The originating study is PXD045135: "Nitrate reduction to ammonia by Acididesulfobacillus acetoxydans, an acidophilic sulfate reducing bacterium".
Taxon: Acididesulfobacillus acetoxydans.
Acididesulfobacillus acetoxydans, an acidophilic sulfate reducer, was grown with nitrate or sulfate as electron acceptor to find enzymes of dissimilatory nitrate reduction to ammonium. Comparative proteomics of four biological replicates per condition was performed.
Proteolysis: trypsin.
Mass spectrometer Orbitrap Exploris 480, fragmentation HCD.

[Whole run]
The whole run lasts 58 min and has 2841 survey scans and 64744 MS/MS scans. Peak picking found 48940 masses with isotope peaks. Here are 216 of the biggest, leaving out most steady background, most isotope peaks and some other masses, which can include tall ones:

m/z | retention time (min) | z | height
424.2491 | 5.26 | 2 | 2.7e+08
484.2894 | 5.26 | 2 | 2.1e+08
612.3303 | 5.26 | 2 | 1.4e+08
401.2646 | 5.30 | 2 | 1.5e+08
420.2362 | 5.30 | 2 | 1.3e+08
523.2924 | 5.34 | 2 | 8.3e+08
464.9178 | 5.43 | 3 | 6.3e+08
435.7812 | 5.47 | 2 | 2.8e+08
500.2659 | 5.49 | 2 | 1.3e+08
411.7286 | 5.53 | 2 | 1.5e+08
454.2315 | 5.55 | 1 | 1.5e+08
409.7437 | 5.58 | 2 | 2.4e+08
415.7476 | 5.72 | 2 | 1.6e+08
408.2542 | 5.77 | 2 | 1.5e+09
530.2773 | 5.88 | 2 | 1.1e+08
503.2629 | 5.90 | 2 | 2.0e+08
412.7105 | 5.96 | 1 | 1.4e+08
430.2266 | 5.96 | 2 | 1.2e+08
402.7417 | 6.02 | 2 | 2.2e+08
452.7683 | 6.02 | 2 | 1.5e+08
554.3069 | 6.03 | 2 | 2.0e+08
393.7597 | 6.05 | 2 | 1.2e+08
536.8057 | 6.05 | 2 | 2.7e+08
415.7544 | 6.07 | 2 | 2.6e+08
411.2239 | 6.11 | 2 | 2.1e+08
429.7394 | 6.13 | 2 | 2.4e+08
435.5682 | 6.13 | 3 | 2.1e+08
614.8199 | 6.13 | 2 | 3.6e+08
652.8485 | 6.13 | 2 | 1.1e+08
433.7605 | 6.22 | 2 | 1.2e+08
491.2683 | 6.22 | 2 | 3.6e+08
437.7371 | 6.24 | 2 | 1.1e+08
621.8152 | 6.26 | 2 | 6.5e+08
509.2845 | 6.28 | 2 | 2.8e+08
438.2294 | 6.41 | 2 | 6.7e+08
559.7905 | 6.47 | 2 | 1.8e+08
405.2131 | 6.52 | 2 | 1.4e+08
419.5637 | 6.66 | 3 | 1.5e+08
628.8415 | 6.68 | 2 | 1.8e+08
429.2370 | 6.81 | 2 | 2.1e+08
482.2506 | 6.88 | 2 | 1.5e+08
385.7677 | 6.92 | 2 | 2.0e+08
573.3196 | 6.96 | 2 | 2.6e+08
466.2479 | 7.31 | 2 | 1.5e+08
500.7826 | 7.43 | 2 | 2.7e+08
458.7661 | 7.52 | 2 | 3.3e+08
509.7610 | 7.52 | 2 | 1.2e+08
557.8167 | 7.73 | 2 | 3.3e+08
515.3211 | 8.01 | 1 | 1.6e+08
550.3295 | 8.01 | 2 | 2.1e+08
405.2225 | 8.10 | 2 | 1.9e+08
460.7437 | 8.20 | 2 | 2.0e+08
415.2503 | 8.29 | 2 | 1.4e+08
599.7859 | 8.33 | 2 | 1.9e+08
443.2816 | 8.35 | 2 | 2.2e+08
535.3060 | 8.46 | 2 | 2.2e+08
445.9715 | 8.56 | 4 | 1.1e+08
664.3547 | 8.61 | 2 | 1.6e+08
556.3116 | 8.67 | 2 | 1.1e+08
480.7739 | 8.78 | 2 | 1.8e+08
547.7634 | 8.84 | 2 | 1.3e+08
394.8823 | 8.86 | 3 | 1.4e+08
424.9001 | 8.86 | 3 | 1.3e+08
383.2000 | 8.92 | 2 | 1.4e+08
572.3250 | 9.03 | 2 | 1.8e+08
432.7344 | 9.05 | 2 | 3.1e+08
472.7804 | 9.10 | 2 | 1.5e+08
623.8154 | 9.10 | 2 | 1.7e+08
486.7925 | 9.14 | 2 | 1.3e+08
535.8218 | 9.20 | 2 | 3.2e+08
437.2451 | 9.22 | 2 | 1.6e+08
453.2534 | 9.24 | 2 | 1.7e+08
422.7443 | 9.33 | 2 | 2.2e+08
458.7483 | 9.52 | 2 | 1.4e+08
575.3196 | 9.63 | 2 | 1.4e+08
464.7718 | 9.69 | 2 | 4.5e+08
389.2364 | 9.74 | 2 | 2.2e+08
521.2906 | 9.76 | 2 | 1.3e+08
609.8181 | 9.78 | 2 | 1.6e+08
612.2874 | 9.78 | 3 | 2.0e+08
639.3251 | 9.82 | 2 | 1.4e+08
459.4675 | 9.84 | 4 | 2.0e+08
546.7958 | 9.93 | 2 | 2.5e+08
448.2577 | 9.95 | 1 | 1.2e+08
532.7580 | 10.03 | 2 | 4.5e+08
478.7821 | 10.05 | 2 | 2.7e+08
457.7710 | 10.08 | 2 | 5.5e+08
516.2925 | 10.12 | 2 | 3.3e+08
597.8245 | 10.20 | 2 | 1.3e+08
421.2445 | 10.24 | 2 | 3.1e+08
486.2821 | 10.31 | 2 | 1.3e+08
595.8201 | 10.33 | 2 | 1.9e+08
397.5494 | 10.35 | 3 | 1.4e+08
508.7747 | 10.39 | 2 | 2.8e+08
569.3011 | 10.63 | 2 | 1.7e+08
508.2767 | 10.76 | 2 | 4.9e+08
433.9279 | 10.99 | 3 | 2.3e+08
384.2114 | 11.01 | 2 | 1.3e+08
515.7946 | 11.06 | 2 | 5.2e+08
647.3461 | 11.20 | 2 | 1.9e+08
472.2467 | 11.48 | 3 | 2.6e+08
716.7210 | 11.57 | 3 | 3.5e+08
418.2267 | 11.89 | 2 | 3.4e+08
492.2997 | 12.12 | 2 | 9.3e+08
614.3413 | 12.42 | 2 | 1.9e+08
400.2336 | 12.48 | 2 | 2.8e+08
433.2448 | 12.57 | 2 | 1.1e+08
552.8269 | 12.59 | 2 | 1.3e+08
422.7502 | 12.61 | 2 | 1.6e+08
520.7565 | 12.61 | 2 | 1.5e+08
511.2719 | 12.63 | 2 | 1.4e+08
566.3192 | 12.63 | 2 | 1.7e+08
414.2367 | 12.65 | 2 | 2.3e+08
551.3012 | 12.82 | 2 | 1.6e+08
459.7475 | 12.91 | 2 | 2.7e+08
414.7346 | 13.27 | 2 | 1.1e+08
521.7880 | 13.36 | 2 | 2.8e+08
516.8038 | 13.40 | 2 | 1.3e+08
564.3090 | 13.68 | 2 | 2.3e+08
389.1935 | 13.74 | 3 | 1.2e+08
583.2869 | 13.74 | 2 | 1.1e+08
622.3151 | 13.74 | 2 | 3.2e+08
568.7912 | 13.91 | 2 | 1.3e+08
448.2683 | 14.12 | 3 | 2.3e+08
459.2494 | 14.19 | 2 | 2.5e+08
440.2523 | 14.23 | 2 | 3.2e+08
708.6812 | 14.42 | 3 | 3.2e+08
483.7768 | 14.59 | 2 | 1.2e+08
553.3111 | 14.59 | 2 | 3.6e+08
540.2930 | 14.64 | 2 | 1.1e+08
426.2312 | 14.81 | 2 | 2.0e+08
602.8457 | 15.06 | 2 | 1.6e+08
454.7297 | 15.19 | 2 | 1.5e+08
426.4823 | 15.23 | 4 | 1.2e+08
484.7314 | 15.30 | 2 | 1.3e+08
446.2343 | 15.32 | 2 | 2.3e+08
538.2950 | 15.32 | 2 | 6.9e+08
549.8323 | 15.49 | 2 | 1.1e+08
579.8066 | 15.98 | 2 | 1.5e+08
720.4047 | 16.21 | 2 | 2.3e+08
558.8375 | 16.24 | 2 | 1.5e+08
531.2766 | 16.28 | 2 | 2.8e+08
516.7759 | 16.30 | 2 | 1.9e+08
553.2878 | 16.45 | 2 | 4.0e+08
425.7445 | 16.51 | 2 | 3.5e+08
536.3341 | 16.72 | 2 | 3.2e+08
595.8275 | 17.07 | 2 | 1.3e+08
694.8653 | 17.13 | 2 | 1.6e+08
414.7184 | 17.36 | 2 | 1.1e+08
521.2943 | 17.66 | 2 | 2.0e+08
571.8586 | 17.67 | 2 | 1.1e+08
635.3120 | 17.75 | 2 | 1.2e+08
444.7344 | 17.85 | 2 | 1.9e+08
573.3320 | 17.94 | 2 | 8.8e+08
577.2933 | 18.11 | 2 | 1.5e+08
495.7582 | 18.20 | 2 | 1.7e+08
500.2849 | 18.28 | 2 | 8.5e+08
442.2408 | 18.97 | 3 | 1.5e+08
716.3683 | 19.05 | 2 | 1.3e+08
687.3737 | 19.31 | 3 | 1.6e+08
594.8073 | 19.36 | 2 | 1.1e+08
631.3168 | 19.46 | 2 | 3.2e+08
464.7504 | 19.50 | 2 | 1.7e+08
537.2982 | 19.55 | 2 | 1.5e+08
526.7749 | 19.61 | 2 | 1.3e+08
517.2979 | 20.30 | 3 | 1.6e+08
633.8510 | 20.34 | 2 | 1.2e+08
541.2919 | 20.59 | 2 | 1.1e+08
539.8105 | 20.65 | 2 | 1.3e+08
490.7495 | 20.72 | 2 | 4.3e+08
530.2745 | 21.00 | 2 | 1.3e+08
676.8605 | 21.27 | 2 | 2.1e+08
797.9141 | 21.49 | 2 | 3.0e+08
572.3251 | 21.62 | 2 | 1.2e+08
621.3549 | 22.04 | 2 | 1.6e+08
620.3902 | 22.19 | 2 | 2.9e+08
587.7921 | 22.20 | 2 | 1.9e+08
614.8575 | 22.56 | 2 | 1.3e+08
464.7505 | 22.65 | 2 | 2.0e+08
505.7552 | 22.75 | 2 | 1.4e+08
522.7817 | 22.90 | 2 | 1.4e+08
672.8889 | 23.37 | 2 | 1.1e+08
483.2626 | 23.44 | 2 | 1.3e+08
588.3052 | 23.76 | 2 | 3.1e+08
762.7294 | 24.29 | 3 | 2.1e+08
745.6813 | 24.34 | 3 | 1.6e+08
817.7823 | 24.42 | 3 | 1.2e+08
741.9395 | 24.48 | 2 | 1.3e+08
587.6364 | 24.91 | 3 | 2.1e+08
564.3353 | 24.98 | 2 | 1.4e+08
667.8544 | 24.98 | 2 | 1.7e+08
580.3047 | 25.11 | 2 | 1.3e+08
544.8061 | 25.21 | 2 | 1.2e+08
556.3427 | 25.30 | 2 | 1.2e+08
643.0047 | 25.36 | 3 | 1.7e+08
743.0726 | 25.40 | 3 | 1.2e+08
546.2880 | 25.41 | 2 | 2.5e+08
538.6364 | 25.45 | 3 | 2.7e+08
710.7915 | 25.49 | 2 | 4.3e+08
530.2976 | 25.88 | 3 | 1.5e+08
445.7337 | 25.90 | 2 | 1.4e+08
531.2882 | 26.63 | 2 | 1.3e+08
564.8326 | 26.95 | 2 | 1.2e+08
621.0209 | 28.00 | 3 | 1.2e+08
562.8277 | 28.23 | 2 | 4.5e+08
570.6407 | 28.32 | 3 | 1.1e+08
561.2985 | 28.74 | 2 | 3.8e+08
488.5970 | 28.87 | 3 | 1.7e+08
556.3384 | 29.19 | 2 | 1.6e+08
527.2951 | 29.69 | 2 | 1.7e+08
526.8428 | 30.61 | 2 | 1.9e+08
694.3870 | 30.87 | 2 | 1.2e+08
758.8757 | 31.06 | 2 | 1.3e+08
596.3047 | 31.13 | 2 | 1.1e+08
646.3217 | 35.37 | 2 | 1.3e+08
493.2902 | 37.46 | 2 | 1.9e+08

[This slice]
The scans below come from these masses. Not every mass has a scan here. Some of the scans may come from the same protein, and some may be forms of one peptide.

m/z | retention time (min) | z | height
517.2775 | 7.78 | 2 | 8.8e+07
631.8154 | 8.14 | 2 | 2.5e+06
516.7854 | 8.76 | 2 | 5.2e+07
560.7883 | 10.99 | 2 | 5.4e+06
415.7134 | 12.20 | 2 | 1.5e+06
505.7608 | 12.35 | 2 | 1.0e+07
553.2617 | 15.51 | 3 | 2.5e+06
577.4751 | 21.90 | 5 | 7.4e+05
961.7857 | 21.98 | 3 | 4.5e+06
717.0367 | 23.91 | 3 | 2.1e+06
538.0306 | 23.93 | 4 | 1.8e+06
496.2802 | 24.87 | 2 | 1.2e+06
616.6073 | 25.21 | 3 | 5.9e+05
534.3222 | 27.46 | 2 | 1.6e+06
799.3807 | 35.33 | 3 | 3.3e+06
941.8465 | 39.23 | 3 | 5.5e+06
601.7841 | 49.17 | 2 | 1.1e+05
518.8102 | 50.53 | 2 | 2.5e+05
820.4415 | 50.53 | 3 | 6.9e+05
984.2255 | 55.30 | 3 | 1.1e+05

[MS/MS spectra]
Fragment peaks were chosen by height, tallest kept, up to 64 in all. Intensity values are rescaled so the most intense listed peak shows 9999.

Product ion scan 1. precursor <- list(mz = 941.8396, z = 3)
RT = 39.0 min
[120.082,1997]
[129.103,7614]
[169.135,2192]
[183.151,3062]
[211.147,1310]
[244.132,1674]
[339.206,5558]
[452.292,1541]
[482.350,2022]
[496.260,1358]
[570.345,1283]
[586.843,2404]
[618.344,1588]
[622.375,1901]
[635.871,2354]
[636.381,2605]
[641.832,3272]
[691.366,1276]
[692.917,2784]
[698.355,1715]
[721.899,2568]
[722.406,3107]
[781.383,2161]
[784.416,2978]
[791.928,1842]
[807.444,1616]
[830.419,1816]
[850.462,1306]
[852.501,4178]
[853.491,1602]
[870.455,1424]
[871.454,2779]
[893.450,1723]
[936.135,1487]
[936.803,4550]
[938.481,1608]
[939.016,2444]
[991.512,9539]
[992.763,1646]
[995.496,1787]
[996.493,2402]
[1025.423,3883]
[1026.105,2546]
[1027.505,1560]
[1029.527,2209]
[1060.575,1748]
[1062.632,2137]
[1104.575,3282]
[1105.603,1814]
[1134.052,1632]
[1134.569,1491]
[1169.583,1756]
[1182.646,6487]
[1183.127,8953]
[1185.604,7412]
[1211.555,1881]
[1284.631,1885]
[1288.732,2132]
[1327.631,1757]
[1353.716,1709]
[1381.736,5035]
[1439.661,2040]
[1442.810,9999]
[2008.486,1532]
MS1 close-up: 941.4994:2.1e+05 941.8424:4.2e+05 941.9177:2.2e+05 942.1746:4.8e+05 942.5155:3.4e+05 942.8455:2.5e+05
Candidates, best first: {"GVSMIADRLGANPVPIQLPIGVEDSFK": "90%"}
Interpreted peaks:
120.082 immonium F
129.103 a2
244.132 b3
339.206 PIQ internal
496.260 y9^2+
641.832 b13^2+
691.366 b14^2+
721.899 y13^2+
722.406 y13^2+ isotope
781.383 y7
830.419 b8
991.512 y9
1185.604 b12
1381.736 b14
1442.810 y13

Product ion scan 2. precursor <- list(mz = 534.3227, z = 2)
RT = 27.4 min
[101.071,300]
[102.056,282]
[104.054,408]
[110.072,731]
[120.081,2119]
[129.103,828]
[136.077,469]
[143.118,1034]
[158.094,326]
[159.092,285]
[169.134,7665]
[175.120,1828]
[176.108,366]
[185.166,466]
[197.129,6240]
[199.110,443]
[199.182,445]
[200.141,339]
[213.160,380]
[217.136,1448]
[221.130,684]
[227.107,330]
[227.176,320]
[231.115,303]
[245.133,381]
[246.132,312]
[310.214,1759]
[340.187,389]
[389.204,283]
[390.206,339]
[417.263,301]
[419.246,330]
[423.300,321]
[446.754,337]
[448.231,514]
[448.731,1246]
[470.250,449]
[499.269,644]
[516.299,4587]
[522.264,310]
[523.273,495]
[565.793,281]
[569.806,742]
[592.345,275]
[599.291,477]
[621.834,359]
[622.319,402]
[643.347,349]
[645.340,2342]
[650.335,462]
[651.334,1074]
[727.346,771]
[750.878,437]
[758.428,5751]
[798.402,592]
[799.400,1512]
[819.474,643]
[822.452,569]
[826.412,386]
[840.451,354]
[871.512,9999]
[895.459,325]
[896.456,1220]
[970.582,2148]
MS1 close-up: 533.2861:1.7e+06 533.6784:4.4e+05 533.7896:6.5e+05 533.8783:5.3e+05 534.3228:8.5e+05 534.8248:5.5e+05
Candidates, best first: {"PVILEPIMR": "99%"}
Interpreted peaks:
102.056 immonium E
104.054 immonium M
158.094 y1-NH3
169.134 a2
175.120 y1
185.166 VI-CO internal
197.129 b2
199.182 IL-CO internal
213.160 VI internal
217.136 IM-CO internal
227.176 IL internal
245.133 IM internal
310.214 b3
340.187 LEP internal
419.246 y3
423.300 b4
499.269 y4-NH3
516.299 y4
645.340 y5
758.428 y6
871.512 y7
970.582 y8

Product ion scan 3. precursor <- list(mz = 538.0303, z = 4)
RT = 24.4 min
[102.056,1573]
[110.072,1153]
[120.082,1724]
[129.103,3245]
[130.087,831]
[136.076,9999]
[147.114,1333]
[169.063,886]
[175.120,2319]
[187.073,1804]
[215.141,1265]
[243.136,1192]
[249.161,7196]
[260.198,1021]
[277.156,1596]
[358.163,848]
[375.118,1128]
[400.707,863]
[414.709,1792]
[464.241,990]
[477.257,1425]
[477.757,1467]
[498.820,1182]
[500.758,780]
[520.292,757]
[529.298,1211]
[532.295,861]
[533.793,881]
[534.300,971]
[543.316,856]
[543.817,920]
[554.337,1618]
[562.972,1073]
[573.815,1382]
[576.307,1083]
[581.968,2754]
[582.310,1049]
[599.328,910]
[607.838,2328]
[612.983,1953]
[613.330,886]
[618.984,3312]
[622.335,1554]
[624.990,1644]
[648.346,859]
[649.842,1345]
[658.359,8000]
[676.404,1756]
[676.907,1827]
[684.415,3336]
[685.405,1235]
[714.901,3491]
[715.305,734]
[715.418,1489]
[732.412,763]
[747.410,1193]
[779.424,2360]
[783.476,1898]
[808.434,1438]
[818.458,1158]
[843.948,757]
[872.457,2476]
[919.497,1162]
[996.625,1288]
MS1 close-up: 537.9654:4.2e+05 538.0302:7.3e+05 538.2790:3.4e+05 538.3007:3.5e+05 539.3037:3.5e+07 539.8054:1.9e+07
Candidates, best first: {"YLEGEELTEEEIRGGIRR": "99%"}
Interpreted peaks:
102.056 immonium E
136.076 immonium Y
169.063 EG-H2O internal
175.120 y1
187.073 EG internal
215.141 LT internal
243.136 LE internal
249.161 a2
277.156 b2
543.316 y9^2+
543.817 y9^2+ isotope
562.972 y14^3+
581.968 y15^3+
599.328 y10-NH3^2+
607.838 y10^2+
624.990 y16^3+
649.842 y11-NH3^2+
658.359 y11^2+
714.901 y12^2+
779.424 y13^2+
843.948 y14^2+
872.457 y15^2+

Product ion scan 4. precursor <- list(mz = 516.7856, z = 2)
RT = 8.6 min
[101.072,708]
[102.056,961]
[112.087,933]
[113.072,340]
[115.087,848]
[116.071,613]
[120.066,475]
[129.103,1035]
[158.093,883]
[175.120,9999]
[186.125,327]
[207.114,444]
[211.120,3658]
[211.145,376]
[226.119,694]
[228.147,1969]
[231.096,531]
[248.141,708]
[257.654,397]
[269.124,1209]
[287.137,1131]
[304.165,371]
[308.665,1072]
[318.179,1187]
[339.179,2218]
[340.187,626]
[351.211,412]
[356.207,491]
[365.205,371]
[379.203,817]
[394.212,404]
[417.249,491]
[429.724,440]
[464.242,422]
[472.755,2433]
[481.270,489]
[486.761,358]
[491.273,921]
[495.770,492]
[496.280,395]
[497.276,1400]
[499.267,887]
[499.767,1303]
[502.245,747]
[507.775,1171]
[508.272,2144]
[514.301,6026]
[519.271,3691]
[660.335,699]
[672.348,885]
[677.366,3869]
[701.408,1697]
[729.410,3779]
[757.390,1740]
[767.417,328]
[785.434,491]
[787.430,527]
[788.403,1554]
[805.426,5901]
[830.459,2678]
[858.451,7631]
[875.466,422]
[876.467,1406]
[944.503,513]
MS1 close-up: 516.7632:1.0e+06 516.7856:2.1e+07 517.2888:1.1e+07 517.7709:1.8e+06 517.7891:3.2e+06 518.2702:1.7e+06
Candidates, best first: {"ARQYPLER": "99%"}
Interpreted peaks:
101.072 immonium Q
102.056 immonium E
112.087 immonium R-NH3
158.093 y1-NH3
175.120 y1
211.120 b2-NH3
211.145 PL internal
228.147 b2
257.654 y4^2+
287.137 y2-NH3
304.165 y2
308.665 b5^2+
339.179 b3-NH3
340.187 PLE internal
356.207 b3
365.205 b6^2+
394.212 y6-H2O^2+
417.249 y3
429.724 b7^2+
472.755 y7-NH3^2+
481.270 y7^2+
491.273 a4
497.276 y4-NH3
502.245 b4-NH3
507.775 precursor-H2O^2+
508.272 precursor-NH3^2+
514.301 y4
519.271 b4
660.335 y5-NH3
677.366 y5
729.410 b6
788.403 y6-NH3
805.426 y6
830.459 a7
858.451 b7
944.503 y7-NH3

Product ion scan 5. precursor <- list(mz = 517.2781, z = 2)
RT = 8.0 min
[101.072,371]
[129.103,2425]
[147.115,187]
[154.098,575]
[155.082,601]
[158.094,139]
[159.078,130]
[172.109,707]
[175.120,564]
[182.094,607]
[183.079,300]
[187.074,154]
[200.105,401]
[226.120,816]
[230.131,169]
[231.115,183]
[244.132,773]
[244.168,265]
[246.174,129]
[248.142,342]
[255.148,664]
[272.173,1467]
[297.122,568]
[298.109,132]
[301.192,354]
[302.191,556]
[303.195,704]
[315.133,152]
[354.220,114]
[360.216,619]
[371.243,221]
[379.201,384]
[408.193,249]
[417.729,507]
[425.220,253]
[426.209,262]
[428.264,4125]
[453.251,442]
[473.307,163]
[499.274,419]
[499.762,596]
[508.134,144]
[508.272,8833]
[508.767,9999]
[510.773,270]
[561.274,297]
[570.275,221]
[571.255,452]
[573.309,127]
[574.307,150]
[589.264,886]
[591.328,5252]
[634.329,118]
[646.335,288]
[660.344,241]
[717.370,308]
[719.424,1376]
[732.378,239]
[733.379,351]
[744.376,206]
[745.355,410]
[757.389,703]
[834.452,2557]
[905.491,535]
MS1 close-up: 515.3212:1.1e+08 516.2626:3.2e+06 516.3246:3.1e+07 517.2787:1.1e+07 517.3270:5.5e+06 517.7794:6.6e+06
Candidates, best first: {"QADKYGVPR": "99%"}
Interpreted peaks:
101.072 a1
158.094 y1-NH3
159.078 AD-CO internal
172.109 a2
175.120 y1
182.094 b2-H2O
183.079 b2-NH3
187.074 AD internal
200.105 b2
244.132 DK internal
255.148 y2-NH3
272.173 y2
297.122 b3-H2O
298.109 b3-NH3
315.133 b3
360.216 y6^2+
371.243 y3
417.729 y7^2+
425.220 b4-H2O
428.264 y4
453.251 y8^2+
508.272 precursor-H2O^2+
508.767 precursor-NH3^2+
574.307 y5-NH3
589.264 b5-NH3
591.328 y5
719.424 y6
744.376 b7-H2O
745.355 b7-NH3
834.452 y7
905.491 y8

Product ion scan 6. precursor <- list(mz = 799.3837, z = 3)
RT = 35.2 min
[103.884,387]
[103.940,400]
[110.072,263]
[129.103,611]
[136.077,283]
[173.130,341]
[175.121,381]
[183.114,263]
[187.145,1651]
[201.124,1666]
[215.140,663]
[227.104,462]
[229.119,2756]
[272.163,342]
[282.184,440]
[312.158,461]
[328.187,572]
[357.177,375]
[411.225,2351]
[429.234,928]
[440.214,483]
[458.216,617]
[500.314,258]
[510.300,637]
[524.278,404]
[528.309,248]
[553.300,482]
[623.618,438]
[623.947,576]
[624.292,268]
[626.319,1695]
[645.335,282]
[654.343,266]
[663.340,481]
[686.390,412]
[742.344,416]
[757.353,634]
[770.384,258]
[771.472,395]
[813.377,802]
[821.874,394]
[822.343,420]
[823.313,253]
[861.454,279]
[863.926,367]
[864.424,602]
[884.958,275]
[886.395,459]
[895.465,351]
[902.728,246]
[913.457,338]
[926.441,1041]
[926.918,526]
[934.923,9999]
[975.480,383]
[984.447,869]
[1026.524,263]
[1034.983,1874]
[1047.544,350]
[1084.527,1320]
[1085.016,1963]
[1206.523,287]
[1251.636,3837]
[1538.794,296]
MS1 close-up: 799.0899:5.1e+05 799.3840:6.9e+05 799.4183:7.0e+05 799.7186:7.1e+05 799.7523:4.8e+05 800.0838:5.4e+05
Candidates, best first: {"VEVTVPEEYMGDVIGDMNSRR": "99%"}
Interpreted peaks:
136.077 immonium Y
175.121 y1
201.124 a2
227.104 PE internal
229.119 b2
328.187 b3
411.225 b4-H2O
429.234 b4
500.314 a5
510.300 b5-H2O
524.278 y9^2+
528.309 b5
645.335 y5-H2O
663.340 y5
757.353 y13^2+
821.874 y14^2+
886.395 y15^2+
934.923 y16^2+
984.447 y17^2+
1034.983 y18^2+
1047.544 y9
1084.527 y19^2+

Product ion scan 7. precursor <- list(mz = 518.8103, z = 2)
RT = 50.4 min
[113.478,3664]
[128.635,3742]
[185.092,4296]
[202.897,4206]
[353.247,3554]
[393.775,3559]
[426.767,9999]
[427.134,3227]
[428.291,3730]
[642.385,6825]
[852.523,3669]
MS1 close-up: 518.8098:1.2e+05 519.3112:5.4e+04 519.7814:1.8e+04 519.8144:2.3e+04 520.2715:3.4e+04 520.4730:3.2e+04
Candidates, best first: {"PSPLDVPAIK": "75%"}
Interpreted peaks:
185.092 b2
426.767 y8^2+
428.291 y4
642.385 y6
852.523 y8

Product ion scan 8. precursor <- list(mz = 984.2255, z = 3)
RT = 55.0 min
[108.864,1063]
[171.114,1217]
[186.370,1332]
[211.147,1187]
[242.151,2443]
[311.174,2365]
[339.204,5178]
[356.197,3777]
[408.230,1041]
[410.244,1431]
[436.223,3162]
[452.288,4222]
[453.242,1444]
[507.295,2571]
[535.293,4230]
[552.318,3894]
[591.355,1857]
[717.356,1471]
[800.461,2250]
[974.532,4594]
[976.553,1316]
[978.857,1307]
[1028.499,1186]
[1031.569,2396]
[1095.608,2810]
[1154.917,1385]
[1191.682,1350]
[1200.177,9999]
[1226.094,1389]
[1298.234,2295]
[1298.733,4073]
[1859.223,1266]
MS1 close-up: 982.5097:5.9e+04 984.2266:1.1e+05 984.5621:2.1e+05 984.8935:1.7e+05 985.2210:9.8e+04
Candidates, best first: {"LGANPVPIQLPIGVEDSFKGIVDLVTMK": "90%"}
Interpreted peaks:
171.114 b2
211.147 PI internal
242.151 b3
311.174 NPV internal
339.204 PIQ internal
356.197 b4
408.230 NPVP internal
436.223 b5-NH3
452.288 PIQL internal
453.242 b5
535.293 b6-NH3
552.318 b6
591.355 y5
974.532 y18^2+
1191.682 y22-NH3^2+
1200.177 y22^2+
1298.234 y24^2+
1298.733 y24^2+ isotope

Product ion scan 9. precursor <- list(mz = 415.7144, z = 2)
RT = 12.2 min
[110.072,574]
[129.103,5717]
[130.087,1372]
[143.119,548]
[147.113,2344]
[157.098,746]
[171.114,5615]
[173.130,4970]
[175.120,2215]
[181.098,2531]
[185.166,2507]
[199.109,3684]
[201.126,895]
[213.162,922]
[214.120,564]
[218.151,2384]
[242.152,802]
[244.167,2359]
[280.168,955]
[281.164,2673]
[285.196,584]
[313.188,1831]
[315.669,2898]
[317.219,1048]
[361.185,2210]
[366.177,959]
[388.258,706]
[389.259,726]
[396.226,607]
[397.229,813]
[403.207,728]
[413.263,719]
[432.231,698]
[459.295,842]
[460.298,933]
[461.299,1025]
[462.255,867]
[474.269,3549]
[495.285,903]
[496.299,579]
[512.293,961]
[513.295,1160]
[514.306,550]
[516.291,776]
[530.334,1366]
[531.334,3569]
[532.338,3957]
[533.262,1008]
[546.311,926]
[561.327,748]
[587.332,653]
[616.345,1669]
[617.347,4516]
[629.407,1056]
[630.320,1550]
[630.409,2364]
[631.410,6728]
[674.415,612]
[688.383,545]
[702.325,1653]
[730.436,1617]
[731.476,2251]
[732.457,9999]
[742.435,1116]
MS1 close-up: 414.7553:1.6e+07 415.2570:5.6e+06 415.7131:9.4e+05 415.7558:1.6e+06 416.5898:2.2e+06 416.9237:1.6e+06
Candidates, best first: {"GVS[Dehydrated]MIADR": "40%"}
Interpreted peaks:
129.103 a2
157.098 b2
175.120 y1
361.185 y3
474.269 y4

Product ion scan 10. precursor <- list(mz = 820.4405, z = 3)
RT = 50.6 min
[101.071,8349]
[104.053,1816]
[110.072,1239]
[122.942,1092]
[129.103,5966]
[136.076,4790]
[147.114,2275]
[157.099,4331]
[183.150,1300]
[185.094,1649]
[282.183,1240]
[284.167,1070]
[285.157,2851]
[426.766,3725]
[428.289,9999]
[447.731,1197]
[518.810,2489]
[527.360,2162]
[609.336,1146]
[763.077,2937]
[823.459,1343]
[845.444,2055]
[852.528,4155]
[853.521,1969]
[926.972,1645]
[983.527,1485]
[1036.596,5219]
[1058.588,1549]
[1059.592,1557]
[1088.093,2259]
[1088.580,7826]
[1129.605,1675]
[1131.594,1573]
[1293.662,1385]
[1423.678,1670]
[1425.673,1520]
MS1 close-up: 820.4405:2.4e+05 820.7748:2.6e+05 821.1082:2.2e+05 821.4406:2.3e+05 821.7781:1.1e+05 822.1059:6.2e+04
Candidates, best first: {"GVQPLLDAVVDYMPSPLDVPAIK and a sodium ion in place of a proton (+21.982 Da), position not fixed by the fragments": "40%"}
Interpreted peaks:
101.071 immonium Q
104.053 immonium M
129.103 a2
136.076 immonium Y
147.114 y1
157.099 b2
185.094 PS internal
282.183 PAI internal
285.157 b3
426.766 y8^2+
428.289 y4
518.810 y10^2+
527.360 y5
852.528 y8
1036.596 y10
1088.093 y20^2+
1129.605 b11
1423.678 b13

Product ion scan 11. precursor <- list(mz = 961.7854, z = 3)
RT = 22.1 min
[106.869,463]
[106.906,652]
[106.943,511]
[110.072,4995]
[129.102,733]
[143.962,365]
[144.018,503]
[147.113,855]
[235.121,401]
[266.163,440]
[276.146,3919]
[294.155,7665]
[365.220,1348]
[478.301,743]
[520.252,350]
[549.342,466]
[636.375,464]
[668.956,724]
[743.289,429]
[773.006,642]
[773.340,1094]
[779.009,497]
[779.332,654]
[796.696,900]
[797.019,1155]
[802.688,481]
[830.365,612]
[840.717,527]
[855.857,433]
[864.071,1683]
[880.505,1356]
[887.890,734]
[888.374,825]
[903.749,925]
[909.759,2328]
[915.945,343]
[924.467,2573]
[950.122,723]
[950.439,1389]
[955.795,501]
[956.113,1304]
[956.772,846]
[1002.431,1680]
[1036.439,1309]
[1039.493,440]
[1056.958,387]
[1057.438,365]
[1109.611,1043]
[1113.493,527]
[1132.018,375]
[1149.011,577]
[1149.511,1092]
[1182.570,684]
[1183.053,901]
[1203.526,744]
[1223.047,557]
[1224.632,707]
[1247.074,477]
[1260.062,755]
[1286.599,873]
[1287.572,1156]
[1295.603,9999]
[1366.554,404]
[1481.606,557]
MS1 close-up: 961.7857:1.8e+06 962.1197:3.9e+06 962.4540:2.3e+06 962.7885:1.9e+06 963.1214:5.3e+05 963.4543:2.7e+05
Candidates, best first: {"GVHPETGENDQRHSDDTQPFSALAFK": "99%"}
Interpreted peaks:
110.072 immonium H
129.102 a2
147.113 y1
235.121 HP internal
266.163 a3
276.146 b3-H2O
294.155 b3
365.220 y3
478.301 y4
520.252 b5
549.342 y5
636.375 y6
830.365 b15^2+
864.071 y23^3+
880.505 y8
887.890 b16^2+
909.759 y24^3+
915.945 y16-NH3^2+
924.467 y16^2+
955.795 precursor-H2O^3+
956.113 precursor-NH3^3+
1002.431 b18^2+
1036.439 b10
1109.611 y10
1132.018 y20^2+
1182.570 y21^2+
1203.526 b22^2+
1224.632 y11
1247.074 y22^2+
1260.062 b23^2+
1286.599 b24-H2O^2+
1295.603 b24^2+

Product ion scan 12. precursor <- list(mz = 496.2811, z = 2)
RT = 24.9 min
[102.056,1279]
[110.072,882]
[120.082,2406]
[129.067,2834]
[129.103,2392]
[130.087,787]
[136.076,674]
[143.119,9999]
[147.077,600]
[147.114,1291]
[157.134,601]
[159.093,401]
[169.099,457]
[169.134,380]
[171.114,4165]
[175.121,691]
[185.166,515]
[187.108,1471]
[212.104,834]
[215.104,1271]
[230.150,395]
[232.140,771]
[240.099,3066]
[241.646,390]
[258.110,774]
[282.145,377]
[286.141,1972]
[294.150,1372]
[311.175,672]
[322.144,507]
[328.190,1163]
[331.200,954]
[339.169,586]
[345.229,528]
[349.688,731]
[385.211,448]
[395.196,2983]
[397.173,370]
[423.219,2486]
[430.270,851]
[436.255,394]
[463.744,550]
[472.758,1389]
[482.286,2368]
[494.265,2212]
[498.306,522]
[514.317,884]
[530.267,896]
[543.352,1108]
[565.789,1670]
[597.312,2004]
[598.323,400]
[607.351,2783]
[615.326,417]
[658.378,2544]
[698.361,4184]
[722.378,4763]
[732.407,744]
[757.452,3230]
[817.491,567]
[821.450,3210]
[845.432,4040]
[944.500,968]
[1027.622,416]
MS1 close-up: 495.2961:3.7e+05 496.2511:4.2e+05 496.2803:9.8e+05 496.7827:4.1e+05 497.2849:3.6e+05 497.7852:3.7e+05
Candidates, best first: {"GIVDLVTM[Oxidation]K": "99%"}
Interpreted peaks:
129.103 y1-H2O
130.087 y1-NH3
143.119 a2
147.114 y1
171.114 b2
230.150 y2-CH4SO
294.150 y2
328.190 IVD internal
331.200 y3-CH4SO
385.211 b4
395.196 y3
430.270 y4-CH4SO
494.265 y4
543.352 y5-CH4SO
607.351 y5
658.378 y6-CH4SO
722.378 y6
757.452 y7-CH4SO
821.450 y7
Probable co-eluting peptide: EQVADVFTDHLGR [z=3] - y1 175.121, y2 232.140, b2 258.110, y3 345.229, y4 482.286, y5 597.312, y6 698.361, y7 845.432, y8 944.500

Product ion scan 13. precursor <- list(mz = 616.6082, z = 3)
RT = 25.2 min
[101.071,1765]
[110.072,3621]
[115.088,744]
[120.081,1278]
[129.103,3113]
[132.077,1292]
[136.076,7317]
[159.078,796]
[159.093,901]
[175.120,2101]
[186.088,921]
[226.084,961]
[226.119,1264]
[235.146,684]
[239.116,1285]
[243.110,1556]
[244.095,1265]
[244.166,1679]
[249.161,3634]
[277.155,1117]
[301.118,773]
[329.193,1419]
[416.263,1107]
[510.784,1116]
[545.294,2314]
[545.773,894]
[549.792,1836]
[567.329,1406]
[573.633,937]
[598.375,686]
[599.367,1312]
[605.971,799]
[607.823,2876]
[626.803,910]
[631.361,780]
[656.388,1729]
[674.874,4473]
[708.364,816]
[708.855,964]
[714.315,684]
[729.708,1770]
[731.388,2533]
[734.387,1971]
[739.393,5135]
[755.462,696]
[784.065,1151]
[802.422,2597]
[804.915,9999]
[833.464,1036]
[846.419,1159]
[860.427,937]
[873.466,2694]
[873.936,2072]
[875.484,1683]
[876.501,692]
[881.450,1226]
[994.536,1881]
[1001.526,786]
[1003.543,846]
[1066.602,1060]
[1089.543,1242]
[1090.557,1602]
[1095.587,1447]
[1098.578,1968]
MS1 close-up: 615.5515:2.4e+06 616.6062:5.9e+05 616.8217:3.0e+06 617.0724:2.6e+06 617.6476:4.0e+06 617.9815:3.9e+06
Candidates, best first: {"GTYVMM[Oxidation]FDHYEDVPK": "30%", "GTYVM[Oxidation]MFDHYEDVPK": "30%"}
Interpreted peaks (best match):
110.072 immonium H
120.081 immonium F
129.103 y1-H2O
136.076 immonium Y
159.078 b2
244.166 y2
714.315 y11^2+

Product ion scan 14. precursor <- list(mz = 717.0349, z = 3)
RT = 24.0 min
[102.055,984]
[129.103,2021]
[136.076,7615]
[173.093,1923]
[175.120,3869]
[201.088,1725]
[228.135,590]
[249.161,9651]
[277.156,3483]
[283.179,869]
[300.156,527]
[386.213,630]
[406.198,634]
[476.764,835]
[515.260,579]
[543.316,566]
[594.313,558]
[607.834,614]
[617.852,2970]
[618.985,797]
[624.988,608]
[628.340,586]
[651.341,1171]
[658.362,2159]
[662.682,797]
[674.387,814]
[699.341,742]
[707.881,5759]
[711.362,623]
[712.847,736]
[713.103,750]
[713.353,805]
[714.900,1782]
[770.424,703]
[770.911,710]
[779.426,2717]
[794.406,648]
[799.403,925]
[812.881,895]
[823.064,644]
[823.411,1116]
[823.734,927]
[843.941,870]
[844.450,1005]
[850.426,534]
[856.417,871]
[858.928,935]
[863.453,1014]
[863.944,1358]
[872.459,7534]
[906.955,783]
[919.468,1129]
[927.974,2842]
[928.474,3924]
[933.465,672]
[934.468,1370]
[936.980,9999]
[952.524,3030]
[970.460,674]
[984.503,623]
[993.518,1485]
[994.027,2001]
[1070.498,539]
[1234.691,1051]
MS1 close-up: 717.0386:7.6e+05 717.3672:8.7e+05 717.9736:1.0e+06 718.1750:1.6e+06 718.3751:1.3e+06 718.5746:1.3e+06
Same neutral mass as scan 3, in a different charge state and at about the same time. Recurring here: scan 3's y9^2+, y10^2+, y11^2+, y12^2+, y13^2+, y14^2+, y15^2+ and y16^3+.
Candidates, best first: {"YLEGEELTEEEIRGGIRR": "99%"}
Interpreted peaks:
102.055 immonium E
136.076 immonium Y
175.120 y1
228.135 GGI internal
249.161 a2
277.156 b2
300.156 LEG internal
406.198 b3
543.316 y9^2+
607.834 y10^2+
624.988 y16^3+
658.362 y11^2+
662.682 y17^3+
711.362 precursor-NH3^3+
714.900 y12^2+
770.424 y13-H2O^2+
770.911 y13-NH3^2+
779.426 y13^2+
843.941 y14^2+
844.450 y14^2+ isotope
863.453 y15-H2O^2+
863.944 y15-NH3^2+
872.459 y15^2+
927.974 y16-H2O^2+
928.474 y16-NH3^2+
936.980 y16^2+
993.518 y17^2+
994.027 y17^2+ isotope
Probable co-eluting peptide: AETDVVTISHHHFDHDAVQVLPGKPQVIEGPGR [z=5] - b2 201.088, y5 515.260, y6 628.340, y9 952.524, y12 1234.691

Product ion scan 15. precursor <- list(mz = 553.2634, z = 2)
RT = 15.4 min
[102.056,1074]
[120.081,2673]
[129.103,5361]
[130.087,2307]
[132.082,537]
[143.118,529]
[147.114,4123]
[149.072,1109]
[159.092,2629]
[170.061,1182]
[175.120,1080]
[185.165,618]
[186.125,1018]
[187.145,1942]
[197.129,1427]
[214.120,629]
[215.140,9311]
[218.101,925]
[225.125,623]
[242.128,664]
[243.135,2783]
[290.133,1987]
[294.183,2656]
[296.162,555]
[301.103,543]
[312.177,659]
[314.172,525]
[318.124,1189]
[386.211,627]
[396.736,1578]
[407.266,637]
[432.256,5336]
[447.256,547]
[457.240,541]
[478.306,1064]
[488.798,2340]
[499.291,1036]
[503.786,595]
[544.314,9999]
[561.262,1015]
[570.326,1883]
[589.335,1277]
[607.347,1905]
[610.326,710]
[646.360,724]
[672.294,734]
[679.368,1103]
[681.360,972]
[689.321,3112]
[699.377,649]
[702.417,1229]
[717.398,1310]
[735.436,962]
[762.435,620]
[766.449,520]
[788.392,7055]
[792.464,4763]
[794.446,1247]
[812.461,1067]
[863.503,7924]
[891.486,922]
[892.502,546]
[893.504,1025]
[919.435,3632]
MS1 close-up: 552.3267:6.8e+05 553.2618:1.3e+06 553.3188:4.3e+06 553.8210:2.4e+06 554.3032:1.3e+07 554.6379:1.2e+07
Candidates, best first: {"WMVQEQER": "99%"}
Interpreted peaks:
102.056 immonium E
159.092 immonium W
175.120 y1
290.133 a2
318.124 b2
561.262 y4
672.294 y5-NH3
689.321 y5
788.392 y6
919.435 y7

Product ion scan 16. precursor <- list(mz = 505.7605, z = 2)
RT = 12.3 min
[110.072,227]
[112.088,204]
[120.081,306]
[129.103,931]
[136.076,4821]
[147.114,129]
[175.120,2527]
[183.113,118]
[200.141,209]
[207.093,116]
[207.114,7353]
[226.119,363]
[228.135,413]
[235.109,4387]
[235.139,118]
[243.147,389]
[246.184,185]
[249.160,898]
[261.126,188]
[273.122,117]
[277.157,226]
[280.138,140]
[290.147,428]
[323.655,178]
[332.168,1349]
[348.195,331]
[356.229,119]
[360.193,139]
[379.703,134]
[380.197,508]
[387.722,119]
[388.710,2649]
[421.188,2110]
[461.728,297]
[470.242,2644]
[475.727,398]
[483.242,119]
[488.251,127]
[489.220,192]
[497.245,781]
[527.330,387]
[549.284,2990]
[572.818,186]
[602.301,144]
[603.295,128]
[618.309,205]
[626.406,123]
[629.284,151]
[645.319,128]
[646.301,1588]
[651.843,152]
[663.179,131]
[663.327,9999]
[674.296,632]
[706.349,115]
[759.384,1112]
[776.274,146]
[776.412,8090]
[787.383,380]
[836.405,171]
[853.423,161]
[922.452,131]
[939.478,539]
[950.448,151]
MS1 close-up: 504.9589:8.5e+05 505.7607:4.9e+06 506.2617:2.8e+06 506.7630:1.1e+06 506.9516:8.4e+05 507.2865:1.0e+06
Candidates, best first: {"AYINKMDR": "99%"}
Interpreted peaks:
112.088 immonium R-NH3
136.076 immonium Y
175.120 y1
200.141 IN-CO internal
207.114 a2
228.135 IN internal
235.109 b2
243.147 NK internal
249.160 YI-CO internal
273.122 y2-NH3
277.157 YI internal
290.147 y2
323.655 y5-NH3^2+
332.168 y5^2+
348.195 b3
356.229 INK internal
379.703 y6-H2O^2+
380.197 y6-NH3^2+
388.710 y6^2+
421.188 y3
461.728 y7-NH3^2+
470.242 y7^2+
497.245 precursor-NH3^2+
549.284 y4
645.319 y5-H2O
646.301 y5-NH3
663.327 y5
759.384 y6-NH3
776.412 y6
836.405 b7
922.452 y7-NH3
939.478 y7

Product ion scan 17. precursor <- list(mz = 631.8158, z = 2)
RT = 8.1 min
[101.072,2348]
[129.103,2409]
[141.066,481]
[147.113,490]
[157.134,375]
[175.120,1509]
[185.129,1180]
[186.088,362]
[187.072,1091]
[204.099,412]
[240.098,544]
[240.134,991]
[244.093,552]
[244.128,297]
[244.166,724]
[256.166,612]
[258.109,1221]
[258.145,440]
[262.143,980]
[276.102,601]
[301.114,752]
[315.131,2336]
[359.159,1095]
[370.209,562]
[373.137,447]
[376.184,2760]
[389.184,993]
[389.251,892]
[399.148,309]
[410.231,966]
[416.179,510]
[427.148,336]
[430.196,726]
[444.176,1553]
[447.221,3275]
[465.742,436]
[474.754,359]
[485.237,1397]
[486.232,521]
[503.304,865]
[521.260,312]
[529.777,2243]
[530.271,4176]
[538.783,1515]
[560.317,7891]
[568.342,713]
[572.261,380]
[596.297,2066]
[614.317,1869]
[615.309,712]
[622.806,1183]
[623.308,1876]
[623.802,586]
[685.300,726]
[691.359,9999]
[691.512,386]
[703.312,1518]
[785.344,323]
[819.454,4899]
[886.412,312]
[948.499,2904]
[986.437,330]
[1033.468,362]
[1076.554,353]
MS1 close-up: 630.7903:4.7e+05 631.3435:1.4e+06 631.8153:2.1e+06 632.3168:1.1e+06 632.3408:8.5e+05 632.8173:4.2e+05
Candidates, best first: {"ADQEKMGGALSR": "99%"}
Interpreted peaks:
101.072 immonium Q
157.134 AL-CO internal
175.120 y1
185.129 AL internal
186.088 GGA internal
187.072 b2
240.098 QE-H2O internal
240.134 EK-H2O internal
244.093 DQ internal
258.109 QE internal
258.145 EK internal
315.131 b3
373.137 DQE internal
389.184 EKM internal
410.231 y8^2+
416.179 a4
427.148 b4-NH3
444.176 b4
465.742 y9-H2O^2+
474.754 y9^2+
529.777 y10-H2O^2+
530.271 y10-NH3^2+
538.783 y10^2+
560.317 y6
596.297 y11^2+
622.806 precursor-H2O^2+
685.300 b6-H2O
691.359 y7
703.312 b6
819.454 y8
948.499 y9
1076.554 y10

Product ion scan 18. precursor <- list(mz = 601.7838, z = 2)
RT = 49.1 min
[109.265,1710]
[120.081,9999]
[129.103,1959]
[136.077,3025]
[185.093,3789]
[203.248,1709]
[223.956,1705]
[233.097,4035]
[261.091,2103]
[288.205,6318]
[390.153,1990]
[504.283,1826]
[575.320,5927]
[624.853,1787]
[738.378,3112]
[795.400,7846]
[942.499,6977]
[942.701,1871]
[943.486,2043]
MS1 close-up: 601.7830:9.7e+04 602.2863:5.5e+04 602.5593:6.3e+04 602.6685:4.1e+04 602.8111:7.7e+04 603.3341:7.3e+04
Candidates, best first: {"EMFGYATDLR": "99%"}
Interpreted peaks:
120.081 immonium F
136.077 immonium Y
233.097 a2
261.091 b2
288.205 y2
390.153 b3-H2O
504.283 y4
575.320 y5
738.378 y6
795.400 y7

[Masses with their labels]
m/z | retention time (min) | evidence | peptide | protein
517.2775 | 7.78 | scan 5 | QADKYGVPR | fusA
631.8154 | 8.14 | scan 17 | ADQEKMGGALSR | fusA
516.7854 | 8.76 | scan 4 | ARQYPLER | fusA
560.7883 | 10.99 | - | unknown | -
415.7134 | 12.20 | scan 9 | GVS[Dehydrated]MIADR (only a guess) | fusA, if the peptide is right
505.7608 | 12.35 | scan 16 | AYINKMDR | fusA
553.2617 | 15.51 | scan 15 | WMVQEQER | fusA
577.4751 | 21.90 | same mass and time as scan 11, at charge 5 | GVHPETGENDQRHSDDTQPFSALAFK | fusA
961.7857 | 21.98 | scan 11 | GVHPETGENDQRHSDDTQPFSALAFK | fusA
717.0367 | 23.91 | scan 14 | YLEGEELTEEEIRGGIRR | fusA
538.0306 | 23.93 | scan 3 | YLEGEELTEEEIRGGIRR | fusA
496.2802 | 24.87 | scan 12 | GIVDLVTM[Oxidation]K | fusA
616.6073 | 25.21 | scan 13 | GTYVMM[Oxidation]FDHYEDVPK (only a guess) | fusA, if the peptide is right
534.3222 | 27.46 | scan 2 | PVILEPIMR | fusA
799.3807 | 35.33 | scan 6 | VEVTVPEEYMGDVIGDMNSRR | fusA
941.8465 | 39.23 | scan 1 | GVSMIADRLGANPVPIQLPIGVEDSFK | fusA
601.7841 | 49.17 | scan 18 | EMFGYATDLR | fusA
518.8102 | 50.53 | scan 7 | PSPLDVPAIK (uncertain) | fusA, if the peptide is right
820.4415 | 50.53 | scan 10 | GVQPLLDAVVDYMPSPLDVPAIK + a sodium ion in place of a proton (+21.982 Da) (site open) (only a guess) | fusA, if the peptide is right
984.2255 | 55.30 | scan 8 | LGANPVPIQLPIGVEDSFKGIVDLVTMK | fusA

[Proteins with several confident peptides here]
- Scans 1, 2, 3, 4, 5, 6, 8, 11, 12, 14, 15, 16, 17 and 18: 13 peptides of Elongation factor G (fusA, A0A8S0W1Y7). These scans cover residues 2-9, 52-59, 122-130, 132-139, 147-182, 229-246, 289-314, 417-428, 597-626 and 649-658 of its 692 residues. Scans 7, 9, 10 and 13 may belong here too.